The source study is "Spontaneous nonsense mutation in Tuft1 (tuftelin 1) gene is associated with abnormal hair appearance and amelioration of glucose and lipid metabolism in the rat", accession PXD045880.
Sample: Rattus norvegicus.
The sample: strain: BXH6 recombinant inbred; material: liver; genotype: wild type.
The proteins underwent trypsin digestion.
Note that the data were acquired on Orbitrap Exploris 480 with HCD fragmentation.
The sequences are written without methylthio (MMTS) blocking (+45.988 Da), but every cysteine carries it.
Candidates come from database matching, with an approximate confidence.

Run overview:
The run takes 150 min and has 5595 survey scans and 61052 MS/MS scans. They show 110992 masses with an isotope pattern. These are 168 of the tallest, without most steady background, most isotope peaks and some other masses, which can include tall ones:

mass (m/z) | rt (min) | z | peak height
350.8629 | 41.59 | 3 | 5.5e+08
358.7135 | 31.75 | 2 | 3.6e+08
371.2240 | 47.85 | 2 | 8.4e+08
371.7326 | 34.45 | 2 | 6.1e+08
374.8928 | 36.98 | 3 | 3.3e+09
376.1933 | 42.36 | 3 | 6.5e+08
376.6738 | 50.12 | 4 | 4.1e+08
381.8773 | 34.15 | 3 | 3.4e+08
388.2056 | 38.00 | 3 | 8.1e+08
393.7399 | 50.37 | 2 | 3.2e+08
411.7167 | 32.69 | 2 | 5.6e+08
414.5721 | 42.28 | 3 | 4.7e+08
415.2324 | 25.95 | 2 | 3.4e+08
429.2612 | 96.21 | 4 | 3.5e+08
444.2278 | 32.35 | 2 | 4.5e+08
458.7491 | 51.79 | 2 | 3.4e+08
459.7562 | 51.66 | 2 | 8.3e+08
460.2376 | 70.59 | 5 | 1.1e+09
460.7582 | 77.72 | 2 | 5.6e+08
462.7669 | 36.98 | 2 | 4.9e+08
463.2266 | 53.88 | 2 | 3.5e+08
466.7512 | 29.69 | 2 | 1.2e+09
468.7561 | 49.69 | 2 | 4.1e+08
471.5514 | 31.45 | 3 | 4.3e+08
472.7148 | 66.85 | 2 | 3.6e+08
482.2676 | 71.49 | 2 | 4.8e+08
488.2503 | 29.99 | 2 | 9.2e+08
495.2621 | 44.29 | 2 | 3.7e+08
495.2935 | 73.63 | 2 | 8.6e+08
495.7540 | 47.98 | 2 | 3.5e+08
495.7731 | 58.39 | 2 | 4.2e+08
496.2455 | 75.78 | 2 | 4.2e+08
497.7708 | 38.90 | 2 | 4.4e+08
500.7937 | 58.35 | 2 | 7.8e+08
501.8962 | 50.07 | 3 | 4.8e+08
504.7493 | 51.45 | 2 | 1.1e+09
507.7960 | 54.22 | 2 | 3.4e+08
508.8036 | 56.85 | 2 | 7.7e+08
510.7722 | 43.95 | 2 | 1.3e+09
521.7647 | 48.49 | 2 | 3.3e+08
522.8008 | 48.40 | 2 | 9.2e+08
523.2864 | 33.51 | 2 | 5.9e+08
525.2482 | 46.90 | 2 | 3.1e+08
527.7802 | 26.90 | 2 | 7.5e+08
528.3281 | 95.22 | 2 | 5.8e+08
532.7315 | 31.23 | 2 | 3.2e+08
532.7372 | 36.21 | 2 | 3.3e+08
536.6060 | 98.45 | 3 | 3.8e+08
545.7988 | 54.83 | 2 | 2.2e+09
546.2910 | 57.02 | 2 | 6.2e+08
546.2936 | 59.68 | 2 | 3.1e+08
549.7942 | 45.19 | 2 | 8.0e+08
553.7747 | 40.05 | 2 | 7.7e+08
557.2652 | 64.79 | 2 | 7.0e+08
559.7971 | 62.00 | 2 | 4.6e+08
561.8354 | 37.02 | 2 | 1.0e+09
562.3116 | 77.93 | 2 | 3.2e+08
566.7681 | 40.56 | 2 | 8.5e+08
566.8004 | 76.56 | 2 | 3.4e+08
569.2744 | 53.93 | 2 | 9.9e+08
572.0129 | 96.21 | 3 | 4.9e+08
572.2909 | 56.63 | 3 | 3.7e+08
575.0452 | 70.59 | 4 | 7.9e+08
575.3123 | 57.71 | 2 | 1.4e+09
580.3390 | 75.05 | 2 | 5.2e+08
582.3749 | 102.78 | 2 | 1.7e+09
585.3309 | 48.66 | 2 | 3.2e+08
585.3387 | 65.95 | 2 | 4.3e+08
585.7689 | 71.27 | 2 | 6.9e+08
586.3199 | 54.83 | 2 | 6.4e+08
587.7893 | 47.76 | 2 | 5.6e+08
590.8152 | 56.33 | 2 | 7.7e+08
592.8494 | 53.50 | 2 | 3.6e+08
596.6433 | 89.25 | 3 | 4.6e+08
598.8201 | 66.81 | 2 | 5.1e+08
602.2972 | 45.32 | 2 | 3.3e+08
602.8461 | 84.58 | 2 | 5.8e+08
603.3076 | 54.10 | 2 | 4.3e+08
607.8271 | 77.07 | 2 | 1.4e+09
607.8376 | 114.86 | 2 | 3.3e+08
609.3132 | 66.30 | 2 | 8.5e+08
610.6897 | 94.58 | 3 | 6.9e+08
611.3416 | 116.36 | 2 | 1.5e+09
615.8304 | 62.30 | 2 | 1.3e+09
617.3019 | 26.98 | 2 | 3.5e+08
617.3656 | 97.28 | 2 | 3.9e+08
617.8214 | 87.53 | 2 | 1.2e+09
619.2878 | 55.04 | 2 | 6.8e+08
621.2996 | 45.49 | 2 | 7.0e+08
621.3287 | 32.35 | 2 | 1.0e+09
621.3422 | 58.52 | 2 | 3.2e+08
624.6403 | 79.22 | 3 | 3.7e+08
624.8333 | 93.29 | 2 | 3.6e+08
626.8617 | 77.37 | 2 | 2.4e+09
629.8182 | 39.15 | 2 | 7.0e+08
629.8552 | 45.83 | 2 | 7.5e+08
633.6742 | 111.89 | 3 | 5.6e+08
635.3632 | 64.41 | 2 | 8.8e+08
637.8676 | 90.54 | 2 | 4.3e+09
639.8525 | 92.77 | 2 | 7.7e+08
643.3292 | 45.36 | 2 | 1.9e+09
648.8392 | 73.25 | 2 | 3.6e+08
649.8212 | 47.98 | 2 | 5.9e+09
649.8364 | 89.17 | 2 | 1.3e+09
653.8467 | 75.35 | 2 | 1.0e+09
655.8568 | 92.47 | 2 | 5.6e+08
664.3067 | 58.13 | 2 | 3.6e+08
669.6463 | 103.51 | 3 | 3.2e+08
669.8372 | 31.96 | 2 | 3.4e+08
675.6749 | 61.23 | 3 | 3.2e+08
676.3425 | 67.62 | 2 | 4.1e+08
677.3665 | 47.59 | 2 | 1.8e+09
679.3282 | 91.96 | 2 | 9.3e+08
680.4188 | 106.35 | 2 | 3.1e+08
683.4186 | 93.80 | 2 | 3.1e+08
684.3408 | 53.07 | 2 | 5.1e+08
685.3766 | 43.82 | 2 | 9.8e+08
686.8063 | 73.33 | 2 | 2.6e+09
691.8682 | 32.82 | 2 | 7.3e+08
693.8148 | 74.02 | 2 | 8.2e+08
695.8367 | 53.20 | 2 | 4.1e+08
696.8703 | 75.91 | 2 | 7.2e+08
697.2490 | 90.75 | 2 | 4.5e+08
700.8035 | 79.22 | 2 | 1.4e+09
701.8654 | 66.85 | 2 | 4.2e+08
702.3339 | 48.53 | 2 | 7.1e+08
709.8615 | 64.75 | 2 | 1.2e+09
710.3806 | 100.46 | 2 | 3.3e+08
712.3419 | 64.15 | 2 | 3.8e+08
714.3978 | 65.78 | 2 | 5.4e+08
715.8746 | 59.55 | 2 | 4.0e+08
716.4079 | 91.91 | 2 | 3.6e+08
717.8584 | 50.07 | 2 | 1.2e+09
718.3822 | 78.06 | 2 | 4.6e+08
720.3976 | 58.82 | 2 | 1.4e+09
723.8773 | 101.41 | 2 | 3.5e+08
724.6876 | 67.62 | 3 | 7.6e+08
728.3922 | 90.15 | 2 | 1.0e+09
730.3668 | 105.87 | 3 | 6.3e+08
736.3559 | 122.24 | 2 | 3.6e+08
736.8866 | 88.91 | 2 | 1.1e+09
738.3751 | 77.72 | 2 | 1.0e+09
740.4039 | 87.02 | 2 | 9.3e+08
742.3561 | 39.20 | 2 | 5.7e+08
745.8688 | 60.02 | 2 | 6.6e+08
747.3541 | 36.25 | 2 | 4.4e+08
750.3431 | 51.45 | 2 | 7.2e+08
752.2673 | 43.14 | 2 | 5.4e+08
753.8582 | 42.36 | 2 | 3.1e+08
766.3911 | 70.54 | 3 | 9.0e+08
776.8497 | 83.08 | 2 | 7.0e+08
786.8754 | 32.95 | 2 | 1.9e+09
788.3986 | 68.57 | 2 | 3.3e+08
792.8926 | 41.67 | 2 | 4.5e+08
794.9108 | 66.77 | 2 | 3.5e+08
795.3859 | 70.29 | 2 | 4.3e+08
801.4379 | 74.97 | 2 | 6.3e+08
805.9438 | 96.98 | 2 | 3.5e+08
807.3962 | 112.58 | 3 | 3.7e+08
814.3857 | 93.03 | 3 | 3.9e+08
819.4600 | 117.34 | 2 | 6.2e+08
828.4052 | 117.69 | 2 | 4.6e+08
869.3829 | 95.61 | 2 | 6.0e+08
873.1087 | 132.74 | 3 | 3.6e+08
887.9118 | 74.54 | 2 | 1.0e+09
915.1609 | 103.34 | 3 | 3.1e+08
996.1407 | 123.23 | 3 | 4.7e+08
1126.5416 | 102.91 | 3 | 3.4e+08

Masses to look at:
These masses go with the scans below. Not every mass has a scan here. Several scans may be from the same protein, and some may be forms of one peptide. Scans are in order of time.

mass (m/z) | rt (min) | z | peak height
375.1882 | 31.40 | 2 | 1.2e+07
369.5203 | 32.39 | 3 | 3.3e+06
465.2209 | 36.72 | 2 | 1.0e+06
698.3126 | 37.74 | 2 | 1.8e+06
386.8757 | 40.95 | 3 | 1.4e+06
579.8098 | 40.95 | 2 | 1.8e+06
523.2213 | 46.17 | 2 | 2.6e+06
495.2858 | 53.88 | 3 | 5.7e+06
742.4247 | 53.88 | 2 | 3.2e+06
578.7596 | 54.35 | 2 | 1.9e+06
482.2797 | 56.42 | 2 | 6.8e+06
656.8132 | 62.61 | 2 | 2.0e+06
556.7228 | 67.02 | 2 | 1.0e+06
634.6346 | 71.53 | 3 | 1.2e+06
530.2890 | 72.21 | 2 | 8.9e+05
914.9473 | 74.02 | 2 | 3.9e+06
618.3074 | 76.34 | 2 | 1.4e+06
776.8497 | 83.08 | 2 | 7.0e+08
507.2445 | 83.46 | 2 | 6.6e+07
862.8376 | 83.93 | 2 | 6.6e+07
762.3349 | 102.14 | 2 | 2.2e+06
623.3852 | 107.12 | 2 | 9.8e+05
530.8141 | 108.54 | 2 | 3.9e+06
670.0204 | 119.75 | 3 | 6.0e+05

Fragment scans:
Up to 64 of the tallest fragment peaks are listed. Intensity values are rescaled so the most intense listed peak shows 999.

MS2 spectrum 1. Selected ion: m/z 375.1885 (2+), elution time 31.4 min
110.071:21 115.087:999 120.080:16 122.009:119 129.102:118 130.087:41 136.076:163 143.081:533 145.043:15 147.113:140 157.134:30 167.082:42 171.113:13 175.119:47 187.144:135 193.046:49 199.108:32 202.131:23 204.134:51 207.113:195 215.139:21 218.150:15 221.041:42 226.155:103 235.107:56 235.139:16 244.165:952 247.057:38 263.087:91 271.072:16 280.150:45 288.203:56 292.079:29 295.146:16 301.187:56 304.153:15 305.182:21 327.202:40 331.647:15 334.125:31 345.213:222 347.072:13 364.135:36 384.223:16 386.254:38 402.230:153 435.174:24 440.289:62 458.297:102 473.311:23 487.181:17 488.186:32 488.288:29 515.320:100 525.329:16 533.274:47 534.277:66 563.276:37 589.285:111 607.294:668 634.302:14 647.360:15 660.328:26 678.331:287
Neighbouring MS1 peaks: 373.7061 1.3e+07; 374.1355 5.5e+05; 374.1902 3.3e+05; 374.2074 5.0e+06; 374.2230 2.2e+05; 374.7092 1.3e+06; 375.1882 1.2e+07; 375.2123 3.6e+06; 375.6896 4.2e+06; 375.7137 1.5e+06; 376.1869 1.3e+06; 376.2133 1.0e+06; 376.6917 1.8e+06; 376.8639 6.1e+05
Identified fragments: 147.11: y1 +K; 244.17: y2 +P; 345.21: y3 +T; 458.30: y4 +L; 607.29: y5 +C; 304.15: y5²⁺; 678.33: y6 +A; 143.08: b2 +AA; 292.08: b3 +C; 129.10: y1-H2O; 130.09: y1-NH3; 226.16: y2-H2O; 327.20: y3-H2O; 440.29: y4-H2O; 589.29: y5-H2O; 295.15: y5-H2O²⁺; 115.09: a2; 171.11: int. TP-CO; 187.14: int. LT-CO; 193.05: int. AC-CO; 199.11: int. TP; 215.14: int. LT; 221.04: int. AC; 263.09: int. CL; 334.13: int. ACL; 364.14: int. CLT; 435.17: int. ACLT
Ranked matches: {"AACLTPK": 0.99}
From: Albumin (Alb, P02770)

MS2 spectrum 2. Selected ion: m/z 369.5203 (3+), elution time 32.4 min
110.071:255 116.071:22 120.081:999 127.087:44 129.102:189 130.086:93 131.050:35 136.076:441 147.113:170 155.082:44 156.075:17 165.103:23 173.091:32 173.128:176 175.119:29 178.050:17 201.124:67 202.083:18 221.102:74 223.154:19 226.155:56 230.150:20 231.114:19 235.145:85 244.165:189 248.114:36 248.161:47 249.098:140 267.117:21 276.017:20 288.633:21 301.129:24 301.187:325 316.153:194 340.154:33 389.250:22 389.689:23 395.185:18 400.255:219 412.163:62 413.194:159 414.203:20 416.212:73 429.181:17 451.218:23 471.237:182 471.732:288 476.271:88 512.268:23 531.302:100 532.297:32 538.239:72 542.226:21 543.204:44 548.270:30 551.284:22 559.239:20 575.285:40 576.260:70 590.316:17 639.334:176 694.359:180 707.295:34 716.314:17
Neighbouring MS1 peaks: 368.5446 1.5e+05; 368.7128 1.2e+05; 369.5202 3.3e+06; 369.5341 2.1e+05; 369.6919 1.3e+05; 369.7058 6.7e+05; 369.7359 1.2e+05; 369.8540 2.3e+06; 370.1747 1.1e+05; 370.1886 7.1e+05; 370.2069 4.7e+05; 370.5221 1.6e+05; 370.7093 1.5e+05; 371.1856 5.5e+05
Identified fragments: 147.11: y1 +K; 244.17: y2 +P; 301.19: y3 +G; 400.26: y4 +V; 694.36: y6 +YM; 416.21: y7²⁺ +H; 413.19: b3 +FQH; 576.26: b4 +Y; 288.63: b4²⁺; 707.30: b5 +M; 129.10: y1-H2O; 130.09: y1-NH3; 226.16: y2-H2O; 471.73: y8-NH3²⁺; 395.19: b3-H2O; 127.09: int. GP-CO; 155.08: int. GP; 231.11: int. MV; 301.13: int. HY; 110.07: immonium H; 120.08: immonium F; 136.08: immonium Y
Ranked matches: {"FQHYMVGPK": 0.99}
From: Similar to indolethylamine N-methyltransferase, isoform CRA_a (Inmt, A6K0X3)

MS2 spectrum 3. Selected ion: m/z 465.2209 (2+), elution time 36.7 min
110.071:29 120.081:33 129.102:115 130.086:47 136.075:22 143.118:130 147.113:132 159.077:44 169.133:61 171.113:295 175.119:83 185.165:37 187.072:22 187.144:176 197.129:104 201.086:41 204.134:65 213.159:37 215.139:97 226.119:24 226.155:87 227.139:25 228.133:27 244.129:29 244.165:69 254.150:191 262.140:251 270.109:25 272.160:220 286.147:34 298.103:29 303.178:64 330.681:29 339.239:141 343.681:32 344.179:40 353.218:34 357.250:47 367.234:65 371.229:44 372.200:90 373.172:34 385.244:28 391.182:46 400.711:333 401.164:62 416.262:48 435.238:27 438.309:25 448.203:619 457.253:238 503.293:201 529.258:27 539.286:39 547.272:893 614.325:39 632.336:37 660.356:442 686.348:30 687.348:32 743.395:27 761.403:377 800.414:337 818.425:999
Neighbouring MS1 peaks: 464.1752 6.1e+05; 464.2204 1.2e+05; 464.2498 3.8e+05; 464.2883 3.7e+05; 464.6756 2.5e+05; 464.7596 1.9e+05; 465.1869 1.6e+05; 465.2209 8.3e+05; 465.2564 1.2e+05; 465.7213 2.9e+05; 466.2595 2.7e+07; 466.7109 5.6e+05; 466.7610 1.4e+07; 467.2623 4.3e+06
Identified fragments: 175.12: y1 +R; 303.18: y2 +Q; 416.26: y3 +L; 503.29: y4 +S; 632.34: y5 +E; 298.10: b3 +(pyro)-QDA; 614.33: y5-H2O; 686.35: y6-NH3; 343.68: y6-NH3²⁺; 270.11: a3
Ranked matches: {"(pyro)-QDAESLQR": 0.90}
From: Farnesyl pyrophosphate synthase (Fdps, P05369)

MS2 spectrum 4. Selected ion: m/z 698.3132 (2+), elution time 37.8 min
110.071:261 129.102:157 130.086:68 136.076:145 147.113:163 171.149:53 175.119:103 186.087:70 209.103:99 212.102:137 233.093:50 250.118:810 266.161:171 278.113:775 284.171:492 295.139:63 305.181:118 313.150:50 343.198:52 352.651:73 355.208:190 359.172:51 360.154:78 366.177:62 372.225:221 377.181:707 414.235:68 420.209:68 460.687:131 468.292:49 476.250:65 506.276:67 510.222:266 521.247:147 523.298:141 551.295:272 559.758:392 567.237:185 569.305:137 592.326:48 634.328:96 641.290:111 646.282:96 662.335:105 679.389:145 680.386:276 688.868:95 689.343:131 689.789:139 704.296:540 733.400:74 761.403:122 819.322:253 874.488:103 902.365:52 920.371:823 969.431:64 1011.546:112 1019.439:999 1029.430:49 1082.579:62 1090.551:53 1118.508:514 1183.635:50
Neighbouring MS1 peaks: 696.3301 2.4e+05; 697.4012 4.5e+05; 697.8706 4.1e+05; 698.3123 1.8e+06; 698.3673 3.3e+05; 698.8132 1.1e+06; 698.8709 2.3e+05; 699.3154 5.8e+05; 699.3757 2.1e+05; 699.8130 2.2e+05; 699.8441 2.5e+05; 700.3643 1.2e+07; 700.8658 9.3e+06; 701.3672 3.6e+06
Identified fragments: 175.12: y1 +R; 567.24: y5; 704.30: y6 +H; 352.65: y6²⁺; 819.32: y7 +D; 920.37: y8 +T; 460.69: y8²⁺; 1019.44: y9 +V; 1118.51: y10 +V; 559.76: y10²⁺; 641.29: y11²⁺ +Y; 278.11: b2 +NY; 377.18: b3 +V; 476.25: b4 +V; 902.37: y8-H2O; 359.17: b3-H2O; 360.15: b3-NH3; 250.12: a2; 110.07: immonium H; 136.08: immonium Y
Ranked matches: {"NYVVTDHGSCVR": 0.99}
From: Receptor protein-tyrosine kinase (Egfr, A0ABK0LZB0)

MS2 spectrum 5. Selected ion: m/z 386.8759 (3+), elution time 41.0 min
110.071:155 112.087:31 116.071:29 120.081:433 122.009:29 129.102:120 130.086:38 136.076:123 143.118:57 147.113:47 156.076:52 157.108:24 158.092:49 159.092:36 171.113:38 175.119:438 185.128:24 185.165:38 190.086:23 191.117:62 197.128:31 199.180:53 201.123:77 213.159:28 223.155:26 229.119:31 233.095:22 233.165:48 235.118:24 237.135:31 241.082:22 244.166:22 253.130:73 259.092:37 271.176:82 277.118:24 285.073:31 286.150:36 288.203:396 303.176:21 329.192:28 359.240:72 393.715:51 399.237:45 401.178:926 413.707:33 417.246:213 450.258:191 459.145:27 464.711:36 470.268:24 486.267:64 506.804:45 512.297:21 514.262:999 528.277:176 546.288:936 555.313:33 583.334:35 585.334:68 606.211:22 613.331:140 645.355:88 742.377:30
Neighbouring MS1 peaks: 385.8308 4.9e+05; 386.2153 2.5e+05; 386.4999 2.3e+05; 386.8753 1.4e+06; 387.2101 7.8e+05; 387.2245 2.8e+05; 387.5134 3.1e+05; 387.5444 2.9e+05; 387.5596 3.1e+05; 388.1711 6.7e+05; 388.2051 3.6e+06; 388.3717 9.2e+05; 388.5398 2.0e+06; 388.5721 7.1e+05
Identified fragments: 175.12: y1 +R; 288.20: y2 +I; 417.25: y3 +E; 546.29: y4 +E; 645.36: y5 +V; 286.15: b2 +RE; 401.18: b3 +D; 514.26: b4 +L; 613.33: b5 +V; 742.38: b6 +E; 157.11: y1-H2O; 158.09: y1-NH3; 271.18: y2-NH3; 399.24: y3-H2O; 528.28: y4-H2O; 486.27: a4; 585.33: a5; 185.17: int. LV-CO; 201.12: int. DL-CO; 213.16: int. LV; 229.12: int. DL; 241.08: int. EE-H2O; 259.09: int. EE; 112.09: immonium R-NH3
Ranked matches: {"REDLVEEIR": 0.99}
From: Histidine--tRNA ligase, cytoplasmic (Hars1, Q4QQV4)

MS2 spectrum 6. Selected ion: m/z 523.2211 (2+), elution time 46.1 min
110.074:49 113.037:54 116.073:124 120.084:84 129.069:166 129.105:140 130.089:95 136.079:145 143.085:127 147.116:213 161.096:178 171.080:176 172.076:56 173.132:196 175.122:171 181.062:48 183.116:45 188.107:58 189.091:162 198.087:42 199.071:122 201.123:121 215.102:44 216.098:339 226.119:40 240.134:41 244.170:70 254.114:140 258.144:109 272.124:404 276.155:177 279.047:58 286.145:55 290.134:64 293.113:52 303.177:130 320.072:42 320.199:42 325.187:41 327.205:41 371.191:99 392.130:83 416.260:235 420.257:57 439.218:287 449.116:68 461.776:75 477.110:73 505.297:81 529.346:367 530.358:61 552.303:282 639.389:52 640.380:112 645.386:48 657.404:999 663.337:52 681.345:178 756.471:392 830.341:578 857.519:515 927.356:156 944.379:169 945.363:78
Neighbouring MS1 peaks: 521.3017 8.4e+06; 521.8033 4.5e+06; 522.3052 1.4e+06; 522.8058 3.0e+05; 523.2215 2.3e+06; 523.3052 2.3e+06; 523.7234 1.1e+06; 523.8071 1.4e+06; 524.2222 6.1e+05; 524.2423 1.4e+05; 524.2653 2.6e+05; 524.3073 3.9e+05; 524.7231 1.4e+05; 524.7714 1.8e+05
Identified fragments: 276.16: y2 +EK; 439.22: y3 +Y; 552.30: y4 +L; 681.35: y5 +E; 830.34: y6 +C; 944.38: y7 +N; 216.10: b2 +TN; 258.14: y2-H2O; 663.34: y5-H2O; 927.36: y7-NH3; 198.09: b2-H2O; 199.07: b2-NH3; 477.11: b4-NH3; 392.13: int. CEL
Ranked matches: {"TNCELYEK": 0.99}
From: Albumin (Alb, P02770)

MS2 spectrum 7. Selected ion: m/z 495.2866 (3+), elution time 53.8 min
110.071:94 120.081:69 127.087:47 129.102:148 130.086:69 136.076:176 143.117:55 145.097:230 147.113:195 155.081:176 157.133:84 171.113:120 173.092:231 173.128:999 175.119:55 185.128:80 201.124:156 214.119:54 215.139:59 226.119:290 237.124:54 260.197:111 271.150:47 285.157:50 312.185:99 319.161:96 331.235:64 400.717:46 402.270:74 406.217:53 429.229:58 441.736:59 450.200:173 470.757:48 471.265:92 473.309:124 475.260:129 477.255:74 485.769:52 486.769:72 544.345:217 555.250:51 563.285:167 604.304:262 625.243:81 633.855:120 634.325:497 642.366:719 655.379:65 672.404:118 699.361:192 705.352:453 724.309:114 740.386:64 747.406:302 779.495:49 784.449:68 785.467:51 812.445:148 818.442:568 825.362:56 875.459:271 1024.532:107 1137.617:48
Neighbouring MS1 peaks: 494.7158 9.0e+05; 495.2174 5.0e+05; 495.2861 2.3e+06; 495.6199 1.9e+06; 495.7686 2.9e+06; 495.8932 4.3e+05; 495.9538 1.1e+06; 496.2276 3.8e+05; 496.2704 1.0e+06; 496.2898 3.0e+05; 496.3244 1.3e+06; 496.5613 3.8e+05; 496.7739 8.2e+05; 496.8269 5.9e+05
Identified fragments: 147.11: y1 +K; 260.20: y2 +L; 331.24: y3 +A; 402.27: y4 +A; 473.31: y5 +A; 544.35: y6 +A; 672.40: y7 +Q; 642.37: y12²⁺; 201.12: b2 +SI; 471.27: b4 +NR; 699.36: b6 +PM; 812.45: b7 +L; 470.76: b8²⁺ +Q; 129.10: y1-H2O; 130.09: y1-NH3; 655.38: y7-NH3; 633.86: y12-NH3²⁺; 173.13: a2; 784.45: a7; 214.12: int. AAA; 285.16: int. AAAA
Ranked matches: {"SINRPMLQAAAALK": 0.99}
From: Bifunctional epoxide hydrolase 2 (Ephx2, P80299)

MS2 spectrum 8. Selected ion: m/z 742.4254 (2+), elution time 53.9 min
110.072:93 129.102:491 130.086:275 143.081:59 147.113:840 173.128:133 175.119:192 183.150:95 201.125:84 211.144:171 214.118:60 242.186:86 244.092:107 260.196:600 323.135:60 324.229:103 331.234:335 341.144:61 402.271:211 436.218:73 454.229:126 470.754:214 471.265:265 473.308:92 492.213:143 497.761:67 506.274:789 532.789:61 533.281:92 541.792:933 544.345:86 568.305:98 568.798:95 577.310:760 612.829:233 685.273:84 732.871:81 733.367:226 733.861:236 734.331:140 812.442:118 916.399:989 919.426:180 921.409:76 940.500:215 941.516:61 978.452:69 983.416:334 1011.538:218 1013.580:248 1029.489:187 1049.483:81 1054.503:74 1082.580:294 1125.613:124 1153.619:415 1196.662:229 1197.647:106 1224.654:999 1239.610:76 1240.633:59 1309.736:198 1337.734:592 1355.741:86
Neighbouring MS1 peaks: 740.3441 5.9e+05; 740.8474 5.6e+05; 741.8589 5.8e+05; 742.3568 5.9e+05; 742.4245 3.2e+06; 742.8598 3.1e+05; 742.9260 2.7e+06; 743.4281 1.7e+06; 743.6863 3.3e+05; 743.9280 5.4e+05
The same neutral mass as scan 7, in a different charge state and at about the same time. The peaks in common include scan 7's b7, b8²⁺, y1, y2, y3, y4, y5 and y6.
Identified fragments: 147.11: y1 +K; 260.20: y2 +L; 331.23: y3 +A; 402.27: y4 +A; 473.31: y5 +A; 544.35: y6 +A; 1013.58: y10; 201.13: b2 +SI; 471.27: b4 +NR; 812.44: b7 +PML; 940.50: b8 +Q; 470.75: b8²⁺; 1011.54: b9 +A; 506.27: b9²⁺; 1082.58: b10 +A; 541.79: b10²⁺; 1153.62: b11 +A; 577.31: b11²⁺; 1224.65: b12 +A; 612.83: b12²⁺; 1337.73: b13 +L; 129.10: y1-H2O; 130.09: y1-NH3; 242.19: y2-H2O; 497.76: b9-NH3²⁺; 532.79: b10-H2O²⁺; 533.28: b10-NH3²⁺; 568.31: b11-H2O²⁺; 568.80: b11-NH3²⁺; 173.13: a2; 1125.61: a11; 1196.66: a12; 1309.74: a13; 143.08: int. AA; 214.12: int. AAA
Ranked matches: {"SINRPMLQAAAALK": 0.99}
From: Bifunctional epoxide hydrolase 2 (Ephx2, P80299)
Another precursor seems to contribute: ENPLLPEEEEQR (2+, m/z 741.86): 175.12: y1; 244.09: b2; 341.14: b3; 454.23: b4; 916.40: y7; 1029.49: y8

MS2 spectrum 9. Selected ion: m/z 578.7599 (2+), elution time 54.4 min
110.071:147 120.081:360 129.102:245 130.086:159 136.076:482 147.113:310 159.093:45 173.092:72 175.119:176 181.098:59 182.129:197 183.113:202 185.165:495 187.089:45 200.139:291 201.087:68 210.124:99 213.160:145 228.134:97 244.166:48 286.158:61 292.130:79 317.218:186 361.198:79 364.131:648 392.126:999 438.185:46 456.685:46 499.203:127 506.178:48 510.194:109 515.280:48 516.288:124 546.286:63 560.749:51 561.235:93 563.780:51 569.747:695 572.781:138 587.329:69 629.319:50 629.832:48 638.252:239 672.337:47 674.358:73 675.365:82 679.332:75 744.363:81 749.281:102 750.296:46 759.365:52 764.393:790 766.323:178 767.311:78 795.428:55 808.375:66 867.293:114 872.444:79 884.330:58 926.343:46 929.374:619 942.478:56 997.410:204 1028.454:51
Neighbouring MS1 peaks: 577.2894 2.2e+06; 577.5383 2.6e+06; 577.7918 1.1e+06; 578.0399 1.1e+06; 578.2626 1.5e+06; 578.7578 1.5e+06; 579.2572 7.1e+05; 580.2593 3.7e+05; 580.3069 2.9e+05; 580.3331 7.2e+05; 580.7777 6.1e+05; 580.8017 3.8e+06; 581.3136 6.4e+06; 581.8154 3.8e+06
Identified fragments: 175.12: y1 +R; 361.20: y2 +W; 510.19: y3 +C; 638.25: y4 +Q; 929.37: y6 +YQ; 228.13: b2 +QV; 749.28: y5-NH3; 210.12: b2-H2O; 200.14: a2; 569.75: precursor-H2O²⁺; 136.08: immonium Y; 159.09: immonium W
Ranked matches: {"QVYQQCWR": 0.99}
From: CD59 glycoprotein (Cd59, P27274)

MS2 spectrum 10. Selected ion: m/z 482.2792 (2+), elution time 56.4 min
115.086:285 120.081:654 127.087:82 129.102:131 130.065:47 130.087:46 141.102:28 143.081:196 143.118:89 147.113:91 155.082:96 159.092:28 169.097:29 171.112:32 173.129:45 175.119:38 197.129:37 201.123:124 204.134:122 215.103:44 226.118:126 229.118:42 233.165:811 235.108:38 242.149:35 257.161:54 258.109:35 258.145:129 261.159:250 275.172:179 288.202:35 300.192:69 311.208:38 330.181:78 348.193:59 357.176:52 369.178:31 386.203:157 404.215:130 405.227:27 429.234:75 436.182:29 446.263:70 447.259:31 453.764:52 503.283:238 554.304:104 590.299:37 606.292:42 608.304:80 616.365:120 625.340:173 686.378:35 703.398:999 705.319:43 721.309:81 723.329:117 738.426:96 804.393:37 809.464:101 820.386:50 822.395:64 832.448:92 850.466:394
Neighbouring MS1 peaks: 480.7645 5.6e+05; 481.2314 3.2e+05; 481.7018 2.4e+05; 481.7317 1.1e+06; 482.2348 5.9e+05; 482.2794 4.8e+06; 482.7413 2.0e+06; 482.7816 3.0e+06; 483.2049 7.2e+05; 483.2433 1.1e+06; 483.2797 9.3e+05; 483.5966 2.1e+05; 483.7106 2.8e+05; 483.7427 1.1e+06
Identified fragments: 147.11: y1 +K; 275.17: y2 +Q; 404.22: y3 +E; 503.28: y4 +V; 616.37: y5 +I; 703.40: y6 +S; 850.47: y7 +F; 261.16: b2 +IF; 348.19: b3 +S; 129.10: y1-H2O; 130.09: y1-NH3; 257.16: y2-H2O; 258.15: y2-NH3; 386.20: y3-H2O; 686.38: y6-NH3; 832.45: y7-H2O; 330.18: b3-H2O; 233.17: a2; 173.13: int. SI-CO; 201.12: int. SI; 229.12: int. VE; 235.11: int. FS; 258.11: int. EQ; 300.19: int. SIV; 357.18: int. VEQ; 429.23: int. SIVE; 447.26: int. FSIV; 120.08: immonium F
Ranked matches: {"IFSIVEQK": 0.99}
From: Histidine--tRNA ligase, cytoplasmic (Hars1, Q4QQV4)

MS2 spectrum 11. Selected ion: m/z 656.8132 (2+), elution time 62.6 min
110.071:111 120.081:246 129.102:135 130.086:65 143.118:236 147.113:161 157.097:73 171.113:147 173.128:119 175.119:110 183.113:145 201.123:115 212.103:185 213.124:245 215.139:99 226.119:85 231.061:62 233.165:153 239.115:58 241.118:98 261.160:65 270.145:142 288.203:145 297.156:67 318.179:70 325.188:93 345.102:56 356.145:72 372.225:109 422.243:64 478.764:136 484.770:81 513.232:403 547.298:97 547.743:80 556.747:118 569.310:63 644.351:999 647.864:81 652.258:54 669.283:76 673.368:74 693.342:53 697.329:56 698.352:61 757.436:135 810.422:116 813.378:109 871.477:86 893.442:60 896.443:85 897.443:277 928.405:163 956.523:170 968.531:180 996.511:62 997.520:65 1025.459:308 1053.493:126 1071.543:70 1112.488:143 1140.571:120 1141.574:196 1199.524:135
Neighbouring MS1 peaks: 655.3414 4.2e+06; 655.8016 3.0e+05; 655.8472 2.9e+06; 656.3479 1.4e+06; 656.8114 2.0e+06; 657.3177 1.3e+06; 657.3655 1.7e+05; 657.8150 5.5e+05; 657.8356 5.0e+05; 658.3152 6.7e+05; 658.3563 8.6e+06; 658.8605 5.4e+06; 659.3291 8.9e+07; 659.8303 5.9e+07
Identified fragments: 147.11: y1 +K; 422.24: y3 +FQ; 569.31: y4 +F; 698.35: y5 +E; 813.38: y6 +D; 928.41: y7 +D; 1025.46: y8 +P; 513.23: y8²⁺; 1112.49: y9 +S; 556.75: y9²⁺; 1199.52: y10 +S; 201.12: b2 +LS; 129.10: y1-H2O; 130.09: y1-NH3; 547.74: y9-H2O²⁺; 183.11: b2-H2O; 270.15: b3-H2O; 173.13: a2; 120.08: immonium F
Ranked matches: {"LSSPDDEFFQK": 0.90}
From: Syntaxin-4 (Stx4, Q08850)

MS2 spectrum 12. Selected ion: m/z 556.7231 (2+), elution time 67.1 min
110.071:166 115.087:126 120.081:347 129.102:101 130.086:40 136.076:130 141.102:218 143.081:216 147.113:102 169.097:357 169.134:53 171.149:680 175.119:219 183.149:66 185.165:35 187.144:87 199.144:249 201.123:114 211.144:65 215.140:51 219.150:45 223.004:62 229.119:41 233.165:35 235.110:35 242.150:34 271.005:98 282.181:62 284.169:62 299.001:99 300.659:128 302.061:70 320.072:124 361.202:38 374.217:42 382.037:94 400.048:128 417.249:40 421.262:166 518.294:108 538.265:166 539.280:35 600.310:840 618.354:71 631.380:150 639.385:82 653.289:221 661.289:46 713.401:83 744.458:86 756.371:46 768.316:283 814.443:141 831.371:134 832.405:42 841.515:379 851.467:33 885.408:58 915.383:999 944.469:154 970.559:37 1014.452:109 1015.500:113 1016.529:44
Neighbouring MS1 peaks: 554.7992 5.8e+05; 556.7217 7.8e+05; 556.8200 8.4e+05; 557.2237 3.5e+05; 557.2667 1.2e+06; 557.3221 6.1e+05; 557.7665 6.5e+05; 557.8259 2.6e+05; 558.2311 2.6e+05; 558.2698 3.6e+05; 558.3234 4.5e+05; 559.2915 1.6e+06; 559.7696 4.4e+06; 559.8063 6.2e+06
Identified fragments: 175.12: y1 +R; 374.22: y3 +AQ; 600.31: y5 +PE; 300.66: y5²⁺; 713.40: y6 +L; 814.44: y7 +T; 299.00: b2 +CC; 400.05: b3 +T; 382.04: b3-H2O; 271.01: a2
Ranked matches: {"CCTLPEAQR": 0.99}
From: Albumin (Alb, P02770)

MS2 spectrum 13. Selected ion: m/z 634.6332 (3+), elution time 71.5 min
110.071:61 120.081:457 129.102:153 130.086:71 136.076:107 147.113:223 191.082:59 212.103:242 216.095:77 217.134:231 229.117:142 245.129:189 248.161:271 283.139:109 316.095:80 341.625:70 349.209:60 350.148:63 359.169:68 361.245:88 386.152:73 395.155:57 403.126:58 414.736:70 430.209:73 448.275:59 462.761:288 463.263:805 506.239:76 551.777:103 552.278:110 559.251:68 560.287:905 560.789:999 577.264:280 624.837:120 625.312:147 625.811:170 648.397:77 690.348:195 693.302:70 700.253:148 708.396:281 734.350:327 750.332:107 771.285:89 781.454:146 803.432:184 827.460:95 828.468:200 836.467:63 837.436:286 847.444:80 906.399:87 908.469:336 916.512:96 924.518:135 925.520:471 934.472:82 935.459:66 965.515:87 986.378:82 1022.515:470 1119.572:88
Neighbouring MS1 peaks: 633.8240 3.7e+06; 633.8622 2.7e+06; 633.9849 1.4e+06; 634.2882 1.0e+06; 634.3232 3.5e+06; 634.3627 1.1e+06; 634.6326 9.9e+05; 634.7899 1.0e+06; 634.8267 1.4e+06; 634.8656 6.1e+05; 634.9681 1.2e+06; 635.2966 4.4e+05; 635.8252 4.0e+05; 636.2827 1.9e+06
Identified fragments: 147.11: y1 +K; 577.26: y5; 690.35: y6 +L; 803.43: y7 +I; 916.51: y8 +L; 700.25: b7; 771.29: b8 +A; 386.15: b8²⁺; 986.38: b10 +SQ; 129.10: y1-H2O; 130.09: y1-NH3; 559.25: y5-H2O; 341.63: b7-H2O²⁺; 110.07: immonium H
Ranked matches: {"HCASPSAASQLILPDSMK": 0.90}
From: SEC24 homolog D, COPII coat complex component (ENSRNOG00000070921, A0A8I6AII2)

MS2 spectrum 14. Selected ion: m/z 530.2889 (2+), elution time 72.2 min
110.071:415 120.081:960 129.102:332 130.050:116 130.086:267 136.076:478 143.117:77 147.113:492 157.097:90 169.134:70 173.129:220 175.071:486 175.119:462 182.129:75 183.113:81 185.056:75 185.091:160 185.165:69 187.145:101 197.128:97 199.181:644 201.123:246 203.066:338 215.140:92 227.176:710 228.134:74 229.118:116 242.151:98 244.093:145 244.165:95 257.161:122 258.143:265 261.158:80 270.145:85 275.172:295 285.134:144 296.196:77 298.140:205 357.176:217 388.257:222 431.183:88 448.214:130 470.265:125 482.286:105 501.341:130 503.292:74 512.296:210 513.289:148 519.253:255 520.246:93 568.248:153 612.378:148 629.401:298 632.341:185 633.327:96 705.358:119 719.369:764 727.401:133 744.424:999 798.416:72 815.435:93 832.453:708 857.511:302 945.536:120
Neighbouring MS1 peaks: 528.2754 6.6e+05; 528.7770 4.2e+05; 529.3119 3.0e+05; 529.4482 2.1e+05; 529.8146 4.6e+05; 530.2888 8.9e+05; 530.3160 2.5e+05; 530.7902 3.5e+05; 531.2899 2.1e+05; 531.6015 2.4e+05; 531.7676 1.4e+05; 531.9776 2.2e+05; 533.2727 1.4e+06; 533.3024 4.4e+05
Identified fragments: 147.11: y1 +K; 275.17: y2 +Q; 388.26: y3 +L; 501.34: y4 +L; 629.40: y5 +Q; 744.42: y6 +D; 857.51: y7 +L; 203.07: b2 +DS; 431.18: b4 +LD; 129.10: y1-H2O; 130.09: y1-NH3; 257.16: y2-H2O; 258.14: y2-NH3; 612.38: y5-NH3; 727.40: y6-NH3; 185.06: b2-H2O; 298.14: b3-H2O; 175.07: a2; 357.18: int. LDQ; 470.27: int. LDQL
Ranked matches: {"DSLDQLLQK": 0.99}
From: Zinc finger ZZ-type and EF-hand domain containing 1 (Zzef1, D3ZG78)

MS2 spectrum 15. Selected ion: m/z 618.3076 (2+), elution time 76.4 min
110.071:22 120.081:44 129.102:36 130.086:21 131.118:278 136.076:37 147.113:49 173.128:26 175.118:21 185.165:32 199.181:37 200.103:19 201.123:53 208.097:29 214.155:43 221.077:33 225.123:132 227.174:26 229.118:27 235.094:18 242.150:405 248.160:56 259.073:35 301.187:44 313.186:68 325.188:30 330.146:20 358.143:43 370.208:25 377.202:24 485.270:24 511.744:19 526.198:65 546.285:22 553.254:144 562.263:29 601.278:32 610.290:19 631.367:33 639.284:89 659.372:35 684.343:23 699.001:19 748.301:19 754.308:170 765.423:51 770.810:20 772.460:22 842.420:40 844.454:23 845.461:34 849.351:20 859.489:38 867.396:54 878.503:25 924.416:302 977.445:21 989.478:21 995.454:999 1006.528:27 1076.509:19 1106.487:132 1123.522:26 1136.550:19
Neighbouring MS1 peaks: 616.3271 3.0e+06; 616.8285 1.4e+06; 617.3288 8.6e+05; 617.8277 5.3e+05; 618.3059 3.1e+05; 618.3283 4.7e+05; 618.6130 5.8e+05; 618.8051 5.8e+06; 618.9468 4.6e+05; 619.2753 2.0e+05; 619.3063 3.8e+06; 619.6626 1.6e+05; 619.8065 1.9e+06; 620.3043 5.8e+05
Identified fragments: 147.11: y1 +K; 546.29: y5; 659.37: y6 +I; 772.46: y7 +L; 859.49: y8 +S; 1136.55: y10 +CQ; 129.10: y1-H2O; 130.09: y1-NH3; 485.27: y9-H2O²⁺; 221.08: a2
Ranked matches: {"VCQSLINLDGK": 0.90}
From: Type 2 phosphatidylinositol 4,5-bisphosphate 4-phosphatase (Pip4p2, Q4V888)
Another precursor seems to contribute: LQAGIDLCETK (2+, m/z 618.80): 242.15: b2; 248.16: y2; 313.19: b3; 370.21: b4; 377.20: y3; 526.20: y4; 639.28: y5; 754.31: y6; 867.40: y7; 924.42: y8; 995.45: y9

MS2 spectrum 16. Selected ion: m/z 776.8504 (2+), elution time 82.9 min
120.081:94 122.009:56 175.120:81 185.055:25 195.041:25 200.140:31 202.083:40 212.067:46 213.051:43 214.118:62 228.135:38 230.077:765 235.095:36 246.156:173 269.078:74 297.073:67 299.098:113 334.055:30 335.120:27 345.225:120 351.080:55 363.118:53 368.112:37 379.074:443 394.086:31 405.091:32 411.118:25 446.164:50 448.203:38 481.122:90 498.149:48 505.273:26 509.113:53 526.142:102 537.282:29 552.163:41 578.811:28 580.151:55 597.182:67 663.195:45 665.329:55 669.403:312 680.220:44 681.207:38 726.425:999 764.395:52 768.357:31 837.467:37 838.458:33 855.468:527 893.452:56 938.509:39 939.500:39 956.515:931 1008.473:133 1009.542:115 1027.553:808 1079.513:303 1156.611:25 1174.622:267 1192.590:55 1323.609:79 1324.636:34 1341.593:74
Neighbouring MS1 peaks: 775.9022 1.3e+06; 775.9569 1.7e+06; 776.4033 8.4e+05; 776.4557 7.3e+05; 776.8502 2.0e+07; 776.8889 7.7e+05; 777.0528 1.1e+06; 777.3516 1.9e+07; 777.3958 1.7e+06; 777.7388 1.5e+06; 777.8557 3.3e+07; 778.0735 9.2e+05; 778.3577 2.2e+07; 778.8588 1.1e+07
Identified fragments: 175.12: y1 +R; 246.16: y2 +A; 345.23: y3 +V; 669.40: y6 +PNL; 726.43: y7 +G; 855.47: y8 +E; 956.52: y9 +T; 1027.55: y10 +A; 1174.62: y11 +F; 1323.61: y12 +C; 230.08: b2 +DN; 379.07: b3 +C; 526.14: b4 +F; 597.18: b5 +A; 938.51: y9-H2O; 1009.54: y10-H2O; 505.27: y10-H2O²⁺; 1156.61: y11-H2O; 578.81: y11-H2O²⁺; 212.07: b2-H2O; 213.05: b2-NH3; 509.11: b4-NH3; 580.15: b5-NH3; 680.22: b6-H2O; 681.21: b6-NH3; 202.08: a2; 351.08: a3; 498.15: a4; 200.14: int. NL-CO; 228.14: int. NL; 269.08: int. CF-CO; 297.07: int. CF; 368.11: int. CFA; 411.12: int. NCF; 120.08: immonium F
Ranked matches: {"DNCFATEGPNLVAR": 0.99}
From: Albumin (Alb, P02770)

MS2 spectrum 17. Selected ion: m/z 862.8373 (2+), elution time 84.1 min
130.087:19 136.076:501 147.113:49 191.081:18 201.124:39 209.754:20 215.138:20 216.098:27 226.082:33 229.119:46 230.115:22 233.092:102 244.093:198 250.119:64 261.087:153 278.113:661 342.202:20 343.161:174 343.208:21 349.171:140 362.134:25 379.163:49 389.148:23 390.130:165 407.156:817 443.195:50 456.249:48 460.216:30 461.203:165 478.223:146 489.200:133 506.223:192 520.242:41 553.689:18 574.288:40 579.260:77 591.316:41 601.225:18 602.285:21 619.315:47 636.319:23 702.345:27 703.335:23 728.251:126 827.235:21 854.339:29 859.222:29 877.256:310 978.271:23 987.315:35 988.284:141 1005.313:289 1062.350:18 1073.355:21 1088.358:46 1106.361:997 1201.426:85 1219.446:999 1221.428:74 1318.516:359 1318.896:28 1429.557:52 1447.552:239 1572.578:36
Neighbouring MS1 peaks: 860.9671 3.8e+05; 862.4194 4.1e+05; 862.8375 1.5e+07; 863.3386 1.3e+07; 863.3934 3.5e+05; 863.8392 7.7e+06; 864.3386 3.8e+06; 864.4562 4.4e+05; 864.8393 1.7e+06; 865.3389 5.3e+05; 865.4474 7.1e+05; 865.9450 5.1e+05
Identified fragments: 147.11: y1 +K; 349.17: y3 +SD; 579.26: y5 +TE; 728.25: y6 +C; 877.26: y7 +C; 1005.31: y8 +Q; 1106.36: y9 +T; 553.69: y9²⁺; 1219.45: y10 +L; 1318.52: y11 +V; 1447.55: y12 +E; 278.11: b2 +YN; 407.16: b3 +E; 506.22: b4 +V; 619.32: b5 +L; 130.09: y1-NH3; 987.32: y8-H2O; 988.28: y8-NH3; 1088.36: y9-H2O; 1201.43: y10-H2O; 601.23: y10-H2O²⁺; 1429.56: y12-H2O; 261.09: b2-NH3; 389.15: b3-H2O; 390.13: b3-NH3; 489.20: b4-NH3; 602.29: b5-NH3; 702.35: b6-H2O; 703.34: b6-NH3; 250.12: a2; 379.16: a3; 591.32: a5; 201.12: int. EV-CO; 215.14: int. LT; 216.10: int. NE-CO; 226.08: int. NE-H2O; 229.12: int. EV; 230.12: int. TQ; 244.09: int. NE; 342.20: int. EVL; 343.16: int. NEV; 456.25: int. NEVL; 136.08: immonium Y
Ranked matches: {"YNEVLTQCCTESDK": 0.98}
From: Albumin (Alb, P02770)

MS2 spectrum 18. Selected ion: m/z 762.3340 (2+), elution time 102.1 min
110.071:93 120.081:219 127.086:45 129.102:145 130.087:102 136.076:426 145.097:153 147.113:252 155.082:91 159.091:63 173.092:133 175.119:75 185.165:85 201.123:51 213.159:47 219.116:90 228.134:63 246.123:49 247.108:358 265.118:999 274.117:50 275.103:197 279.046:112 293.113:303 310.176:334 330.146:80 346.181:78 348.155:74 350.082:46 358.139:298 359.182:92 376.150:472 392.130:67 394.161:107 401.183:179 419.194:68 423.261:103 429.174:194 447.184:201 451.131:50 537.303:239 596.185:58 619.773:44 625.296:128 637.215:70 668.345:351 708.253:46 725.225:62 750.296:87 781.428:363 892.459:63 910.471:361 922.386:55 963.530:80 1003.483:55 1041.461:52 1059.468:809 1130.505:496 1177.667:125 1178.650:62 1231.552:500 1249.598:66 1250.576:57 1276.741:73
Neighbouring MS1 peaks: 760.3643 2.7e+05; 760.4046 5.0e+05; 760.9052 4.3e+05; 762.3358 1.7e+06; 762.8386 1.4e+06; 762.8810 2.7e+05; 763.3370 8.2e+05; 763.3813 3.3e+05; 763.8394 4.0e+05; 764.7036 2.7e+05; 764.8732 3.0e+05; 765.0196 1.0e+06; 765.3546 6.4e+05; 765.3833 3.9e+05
Identified fragments: 147.11: y1 +K; 310.18: y2 +Y; 423.26: y3 +I; 537.30: y4 +N; 668.35: y5 +M; 781.43: y6 +L; 910.47: y7 +E; 1059.47: y8 +C; 1130.51: y9 +A; 1231.55: y10 +T; 293.11: b2 +EY; 394.16: b3 +T; 129.10: y1-H2O; 130.09: y1-NH3; 892.46: y7-H2O; 1041.46: y8-H2O; 275.10: b2-H2O; 376.15: b3-H2O; 447.18: b4-H2O; 596.19: b5-H2O; 725.23: b6-H2O; 265.12: a2; 145.10: int. TA-CO; 155.08: int. TA-H2O; 173.09: int. TA; 228.13: int. NI; 279.05: int. CE; 350.08: int. ACE; 392.13: int. CEL; 451.13: int. TACE; 136.08: immonium Y
Ranked matches: {"EYTACELMNIYK": 0.99}
From: Phenylalanine--tRNA ligase beta subunit (Farsb, Q68FT7)

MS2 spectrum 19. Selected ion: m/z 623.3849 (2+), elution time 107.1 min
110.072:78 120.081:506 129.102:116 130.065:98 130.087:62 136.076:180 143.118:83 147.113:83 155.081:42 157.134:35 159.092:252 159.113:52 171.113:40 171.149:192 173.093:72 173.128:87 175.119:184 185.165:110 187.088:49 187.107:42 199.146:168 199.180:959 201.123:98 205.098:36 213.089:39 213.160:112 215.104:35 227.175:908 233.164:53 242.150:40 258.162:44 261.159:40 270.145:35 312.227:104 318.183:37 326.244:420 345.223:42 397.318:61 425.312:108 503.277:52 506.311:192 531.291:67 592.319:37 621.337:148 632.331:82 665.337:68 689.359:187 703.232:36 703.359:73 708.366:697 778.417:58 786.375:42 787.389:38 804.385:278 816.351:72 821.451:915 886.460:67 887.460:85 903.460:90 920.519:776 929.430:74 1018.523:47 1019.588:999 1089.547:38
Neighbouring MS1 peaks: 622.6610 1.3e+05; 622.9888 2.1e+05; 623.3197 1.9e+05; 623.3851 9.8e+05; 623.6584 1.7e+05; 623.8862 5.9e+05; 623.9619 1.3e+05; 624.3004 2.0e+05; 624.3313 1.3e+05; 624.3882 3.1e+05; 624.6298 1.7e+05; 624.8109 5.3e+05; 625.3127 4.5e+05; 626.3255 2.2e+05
Identified fragments: 175.12: y1 +R; 506.31: y4 +AFL; 621.34: y5 +D; 708.37: y6 +S; 821.45: y7 +L; 920.52: y8 +V; 1019.59: y9 +V; 227.18: b2 +LI; 326.24: b3 +V; 425.31: b4 +V; 199.18: a2; 397.32: a4; 171.15: int. VV-CO; 173.13: int. LS-CO; 185.17: int. IV-CO; 199.15: int. VV; 201.12: int. LS; 213.16: int. IV; 233.16: int. FL-CO; 261.16: int. FL; 312.23: int. IVV; 120.08: immonium F
Ranked matches: {"LIVVLSDAFLR": 0.99}
From: Single Ig IL-1-related receptor (Sigirr, Q4V892)

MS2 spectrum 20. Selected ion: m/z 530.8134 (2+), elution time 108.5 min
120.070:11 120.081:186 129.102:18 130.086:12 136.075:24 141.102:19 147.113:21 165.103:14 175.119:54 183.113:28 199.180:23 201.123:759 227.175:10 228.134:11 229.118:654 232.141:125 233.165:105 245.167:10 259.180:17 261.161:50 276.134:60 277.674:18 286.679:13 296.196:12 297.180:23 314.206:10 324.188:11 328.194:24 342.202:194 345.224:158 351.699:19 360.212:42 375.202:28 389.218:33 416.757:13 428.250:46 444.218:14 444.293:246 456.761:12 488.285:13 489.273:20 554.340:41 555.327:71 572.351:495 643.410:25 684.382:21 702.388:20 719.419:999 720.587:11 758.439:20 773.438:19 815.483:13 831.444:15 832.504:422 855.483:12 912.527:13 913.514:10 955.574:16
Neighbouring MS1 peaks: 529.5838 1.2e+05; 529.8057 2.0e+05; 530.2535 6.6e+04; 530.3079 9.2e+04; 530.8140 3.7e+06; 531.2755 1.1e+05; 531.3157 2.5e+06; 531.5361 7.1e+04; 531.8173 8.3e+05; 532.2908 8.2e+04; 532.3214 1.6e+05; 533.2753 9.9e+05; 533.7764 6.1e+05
Identified fragments: 175.12: y1 +R; 232.14: y2 +G; 345.22: y3 +L; 444.29: y4 +V; 572.35: y5 +Q; 286.68: y5²⁺; 719.42: y6 +F; 360.21: y6²⁺; 832.50: y7 +L; 416.76: y7²⁺; 229.12: b2 +DL; 342.20: b3 +L; 489.27: b4 +F; 328.19: y3-NH3; 555.33: y5-NH3; 702.39: y6-NH3; 351.70: y6-NH3²⁺; 815.48: y7-NH3; 324.19: b3-H2O; 201.12: a2; 314.21: a3; 199.18: int. LL-CO; 227.18: int. LL; 228.13: int. QV; 233.17: int. LF-CO; 261.16: int. LF; 276.13: int. FQ; 375.20: int. FQV; 389.22: int. LFQ; 488.29: int. LFQV; 120.08: immonium F
Ranked matches: {"DLLFQVLGR": 0.99}
From: Phenylalanine--tRNA ligase beta subunit (Farsb, Q68FT7)

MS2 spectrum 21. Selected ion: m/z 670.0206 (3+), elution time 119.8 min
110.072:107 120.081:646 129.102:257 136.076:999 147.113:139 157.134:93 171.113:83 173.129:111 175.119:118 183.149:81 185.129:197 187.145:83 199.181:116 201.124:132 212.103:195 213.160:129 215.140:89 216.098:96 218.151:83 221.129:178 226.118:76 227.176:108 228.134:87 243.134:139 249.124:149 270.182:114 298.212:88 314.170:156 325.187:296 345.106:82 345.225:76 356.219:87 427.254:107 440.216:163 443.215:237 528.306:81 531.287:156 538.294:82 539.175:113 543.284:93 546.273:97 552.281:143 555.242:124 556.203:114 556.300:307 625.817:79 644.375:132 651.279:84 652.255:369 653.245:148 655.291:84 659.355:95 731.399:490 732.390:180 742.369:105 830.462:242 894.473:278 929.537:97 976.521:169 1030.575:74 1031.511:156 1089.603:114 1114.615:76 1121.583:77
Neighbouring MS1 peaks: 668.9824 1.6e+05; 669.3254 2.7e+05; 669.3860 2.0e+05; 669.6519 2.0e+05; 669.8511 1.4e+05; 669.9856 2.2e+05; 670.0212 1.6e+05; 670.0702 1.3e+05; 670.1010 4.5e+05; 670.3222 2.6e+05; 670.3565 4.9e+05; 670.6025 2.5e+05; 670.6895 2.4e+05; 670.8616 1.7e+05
Identified fragments: 175.12: y1 +R; 345.23: y3 +GI; 531.29: y5 +AD; 644.38: y6 +L; 731.40: y7 +S; 894.47: y8 +Y; 1121.58: y10 +QV; 185.13: b2 +IA; 298.21: b3 +L; 976.52: y9-NH3; 157.13: a2; 120.08: immonium F; 136.08: immonium Y
Ranked matches: {"IALPEEFSQVYSLADGIR": 0.99}
From: Zinc finger ZZ-type and EF-hand domain containing 1 (Zzef1, D3ZG78)

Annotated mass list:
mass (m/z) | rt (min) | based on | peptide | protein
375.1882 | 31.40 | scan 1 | AACLTPK | Alb
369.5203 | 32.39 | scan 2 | FQHYMVGPK | Inmt
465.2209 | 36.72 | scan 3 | (pyro)-QDAESLQR | Fdps
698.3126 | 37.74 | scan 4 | NYVVTDHGSCVR | Egfr
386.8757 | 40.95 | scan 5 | REDLVEEIR | Hars1
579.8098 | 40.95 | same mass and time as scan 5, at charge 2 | REDLVEEIR | Hars1
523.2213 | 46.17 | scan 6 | TNCELYEK | Alb
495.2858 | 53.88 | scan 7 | SINRPMLQAAAALK | Ephx2
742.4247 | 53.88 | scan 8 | SINRPMLQAAAALK | Ephx2
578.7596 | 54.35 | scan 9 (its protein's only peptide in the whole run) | QVYQQCWR | Cd59 (rests on one peptide)
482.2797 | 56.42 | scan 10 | IFSIVEQK | Hars1
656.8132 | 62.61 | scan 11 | LSSPDDEFFQK | Stx4
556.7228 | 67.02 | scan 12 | CCTLPEAQR | Alb
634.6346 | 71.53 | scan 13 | HCASPSAASQLILPDSMK | SEC24 homolog D, COPII coat complex component (A0A8I6AII2)
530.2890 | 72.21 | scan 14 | DSLDQLLQK | Zzef1
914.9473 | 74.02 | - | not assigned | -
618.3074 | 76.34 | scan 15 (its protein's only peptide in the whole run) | VCQSLINLDGK | Pip4p2 (rests on one peptide)
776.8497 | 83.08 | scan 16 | DNCFATEGPNLVAR | Alb
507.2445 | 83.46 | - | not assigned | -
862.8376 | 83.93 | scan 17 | YNEVLTQCCTESDK | Alb
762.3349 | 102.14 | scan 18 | EYTACELMNIYK | Farsb
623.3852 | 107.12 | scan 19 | LIVVLSDAFLR | Sigirr
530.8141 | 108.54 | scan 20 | DLLFQVLGR | Farsb
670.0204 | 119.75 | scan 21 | IALPEEFSQVYSLADGIR | Zzef1

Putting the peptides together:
- Scans 1, 6, 12, 16 and 17: 5 peptides of Albumin (Alb, P02770). These scans cover residues 185-205, 414-421, 461-469 and 589-602 of its 608 residues.
- Scans 5 and 10: 2 peptides of Histidine--tRNA ligase, cytoplasmic (Hars1, Q4QQV4). These scans cover residues 389-396 and 491-499 of its 508 residues.
- Scans 14 and 21: 2 peptides of Zinc finger ZZ-type and EF-hand domain containing 1 (Zzef1, D3ZG78). These scans cover residues 221-229 and 1365-1382 of its 2965 residues.
- Scans 18 and 20: 2 peptides of Phenylalanine--tRNA ligase beta subunit (Farsb, Q68FT7). These scans cover residues 9-17 and 191-202 of its 589 residues.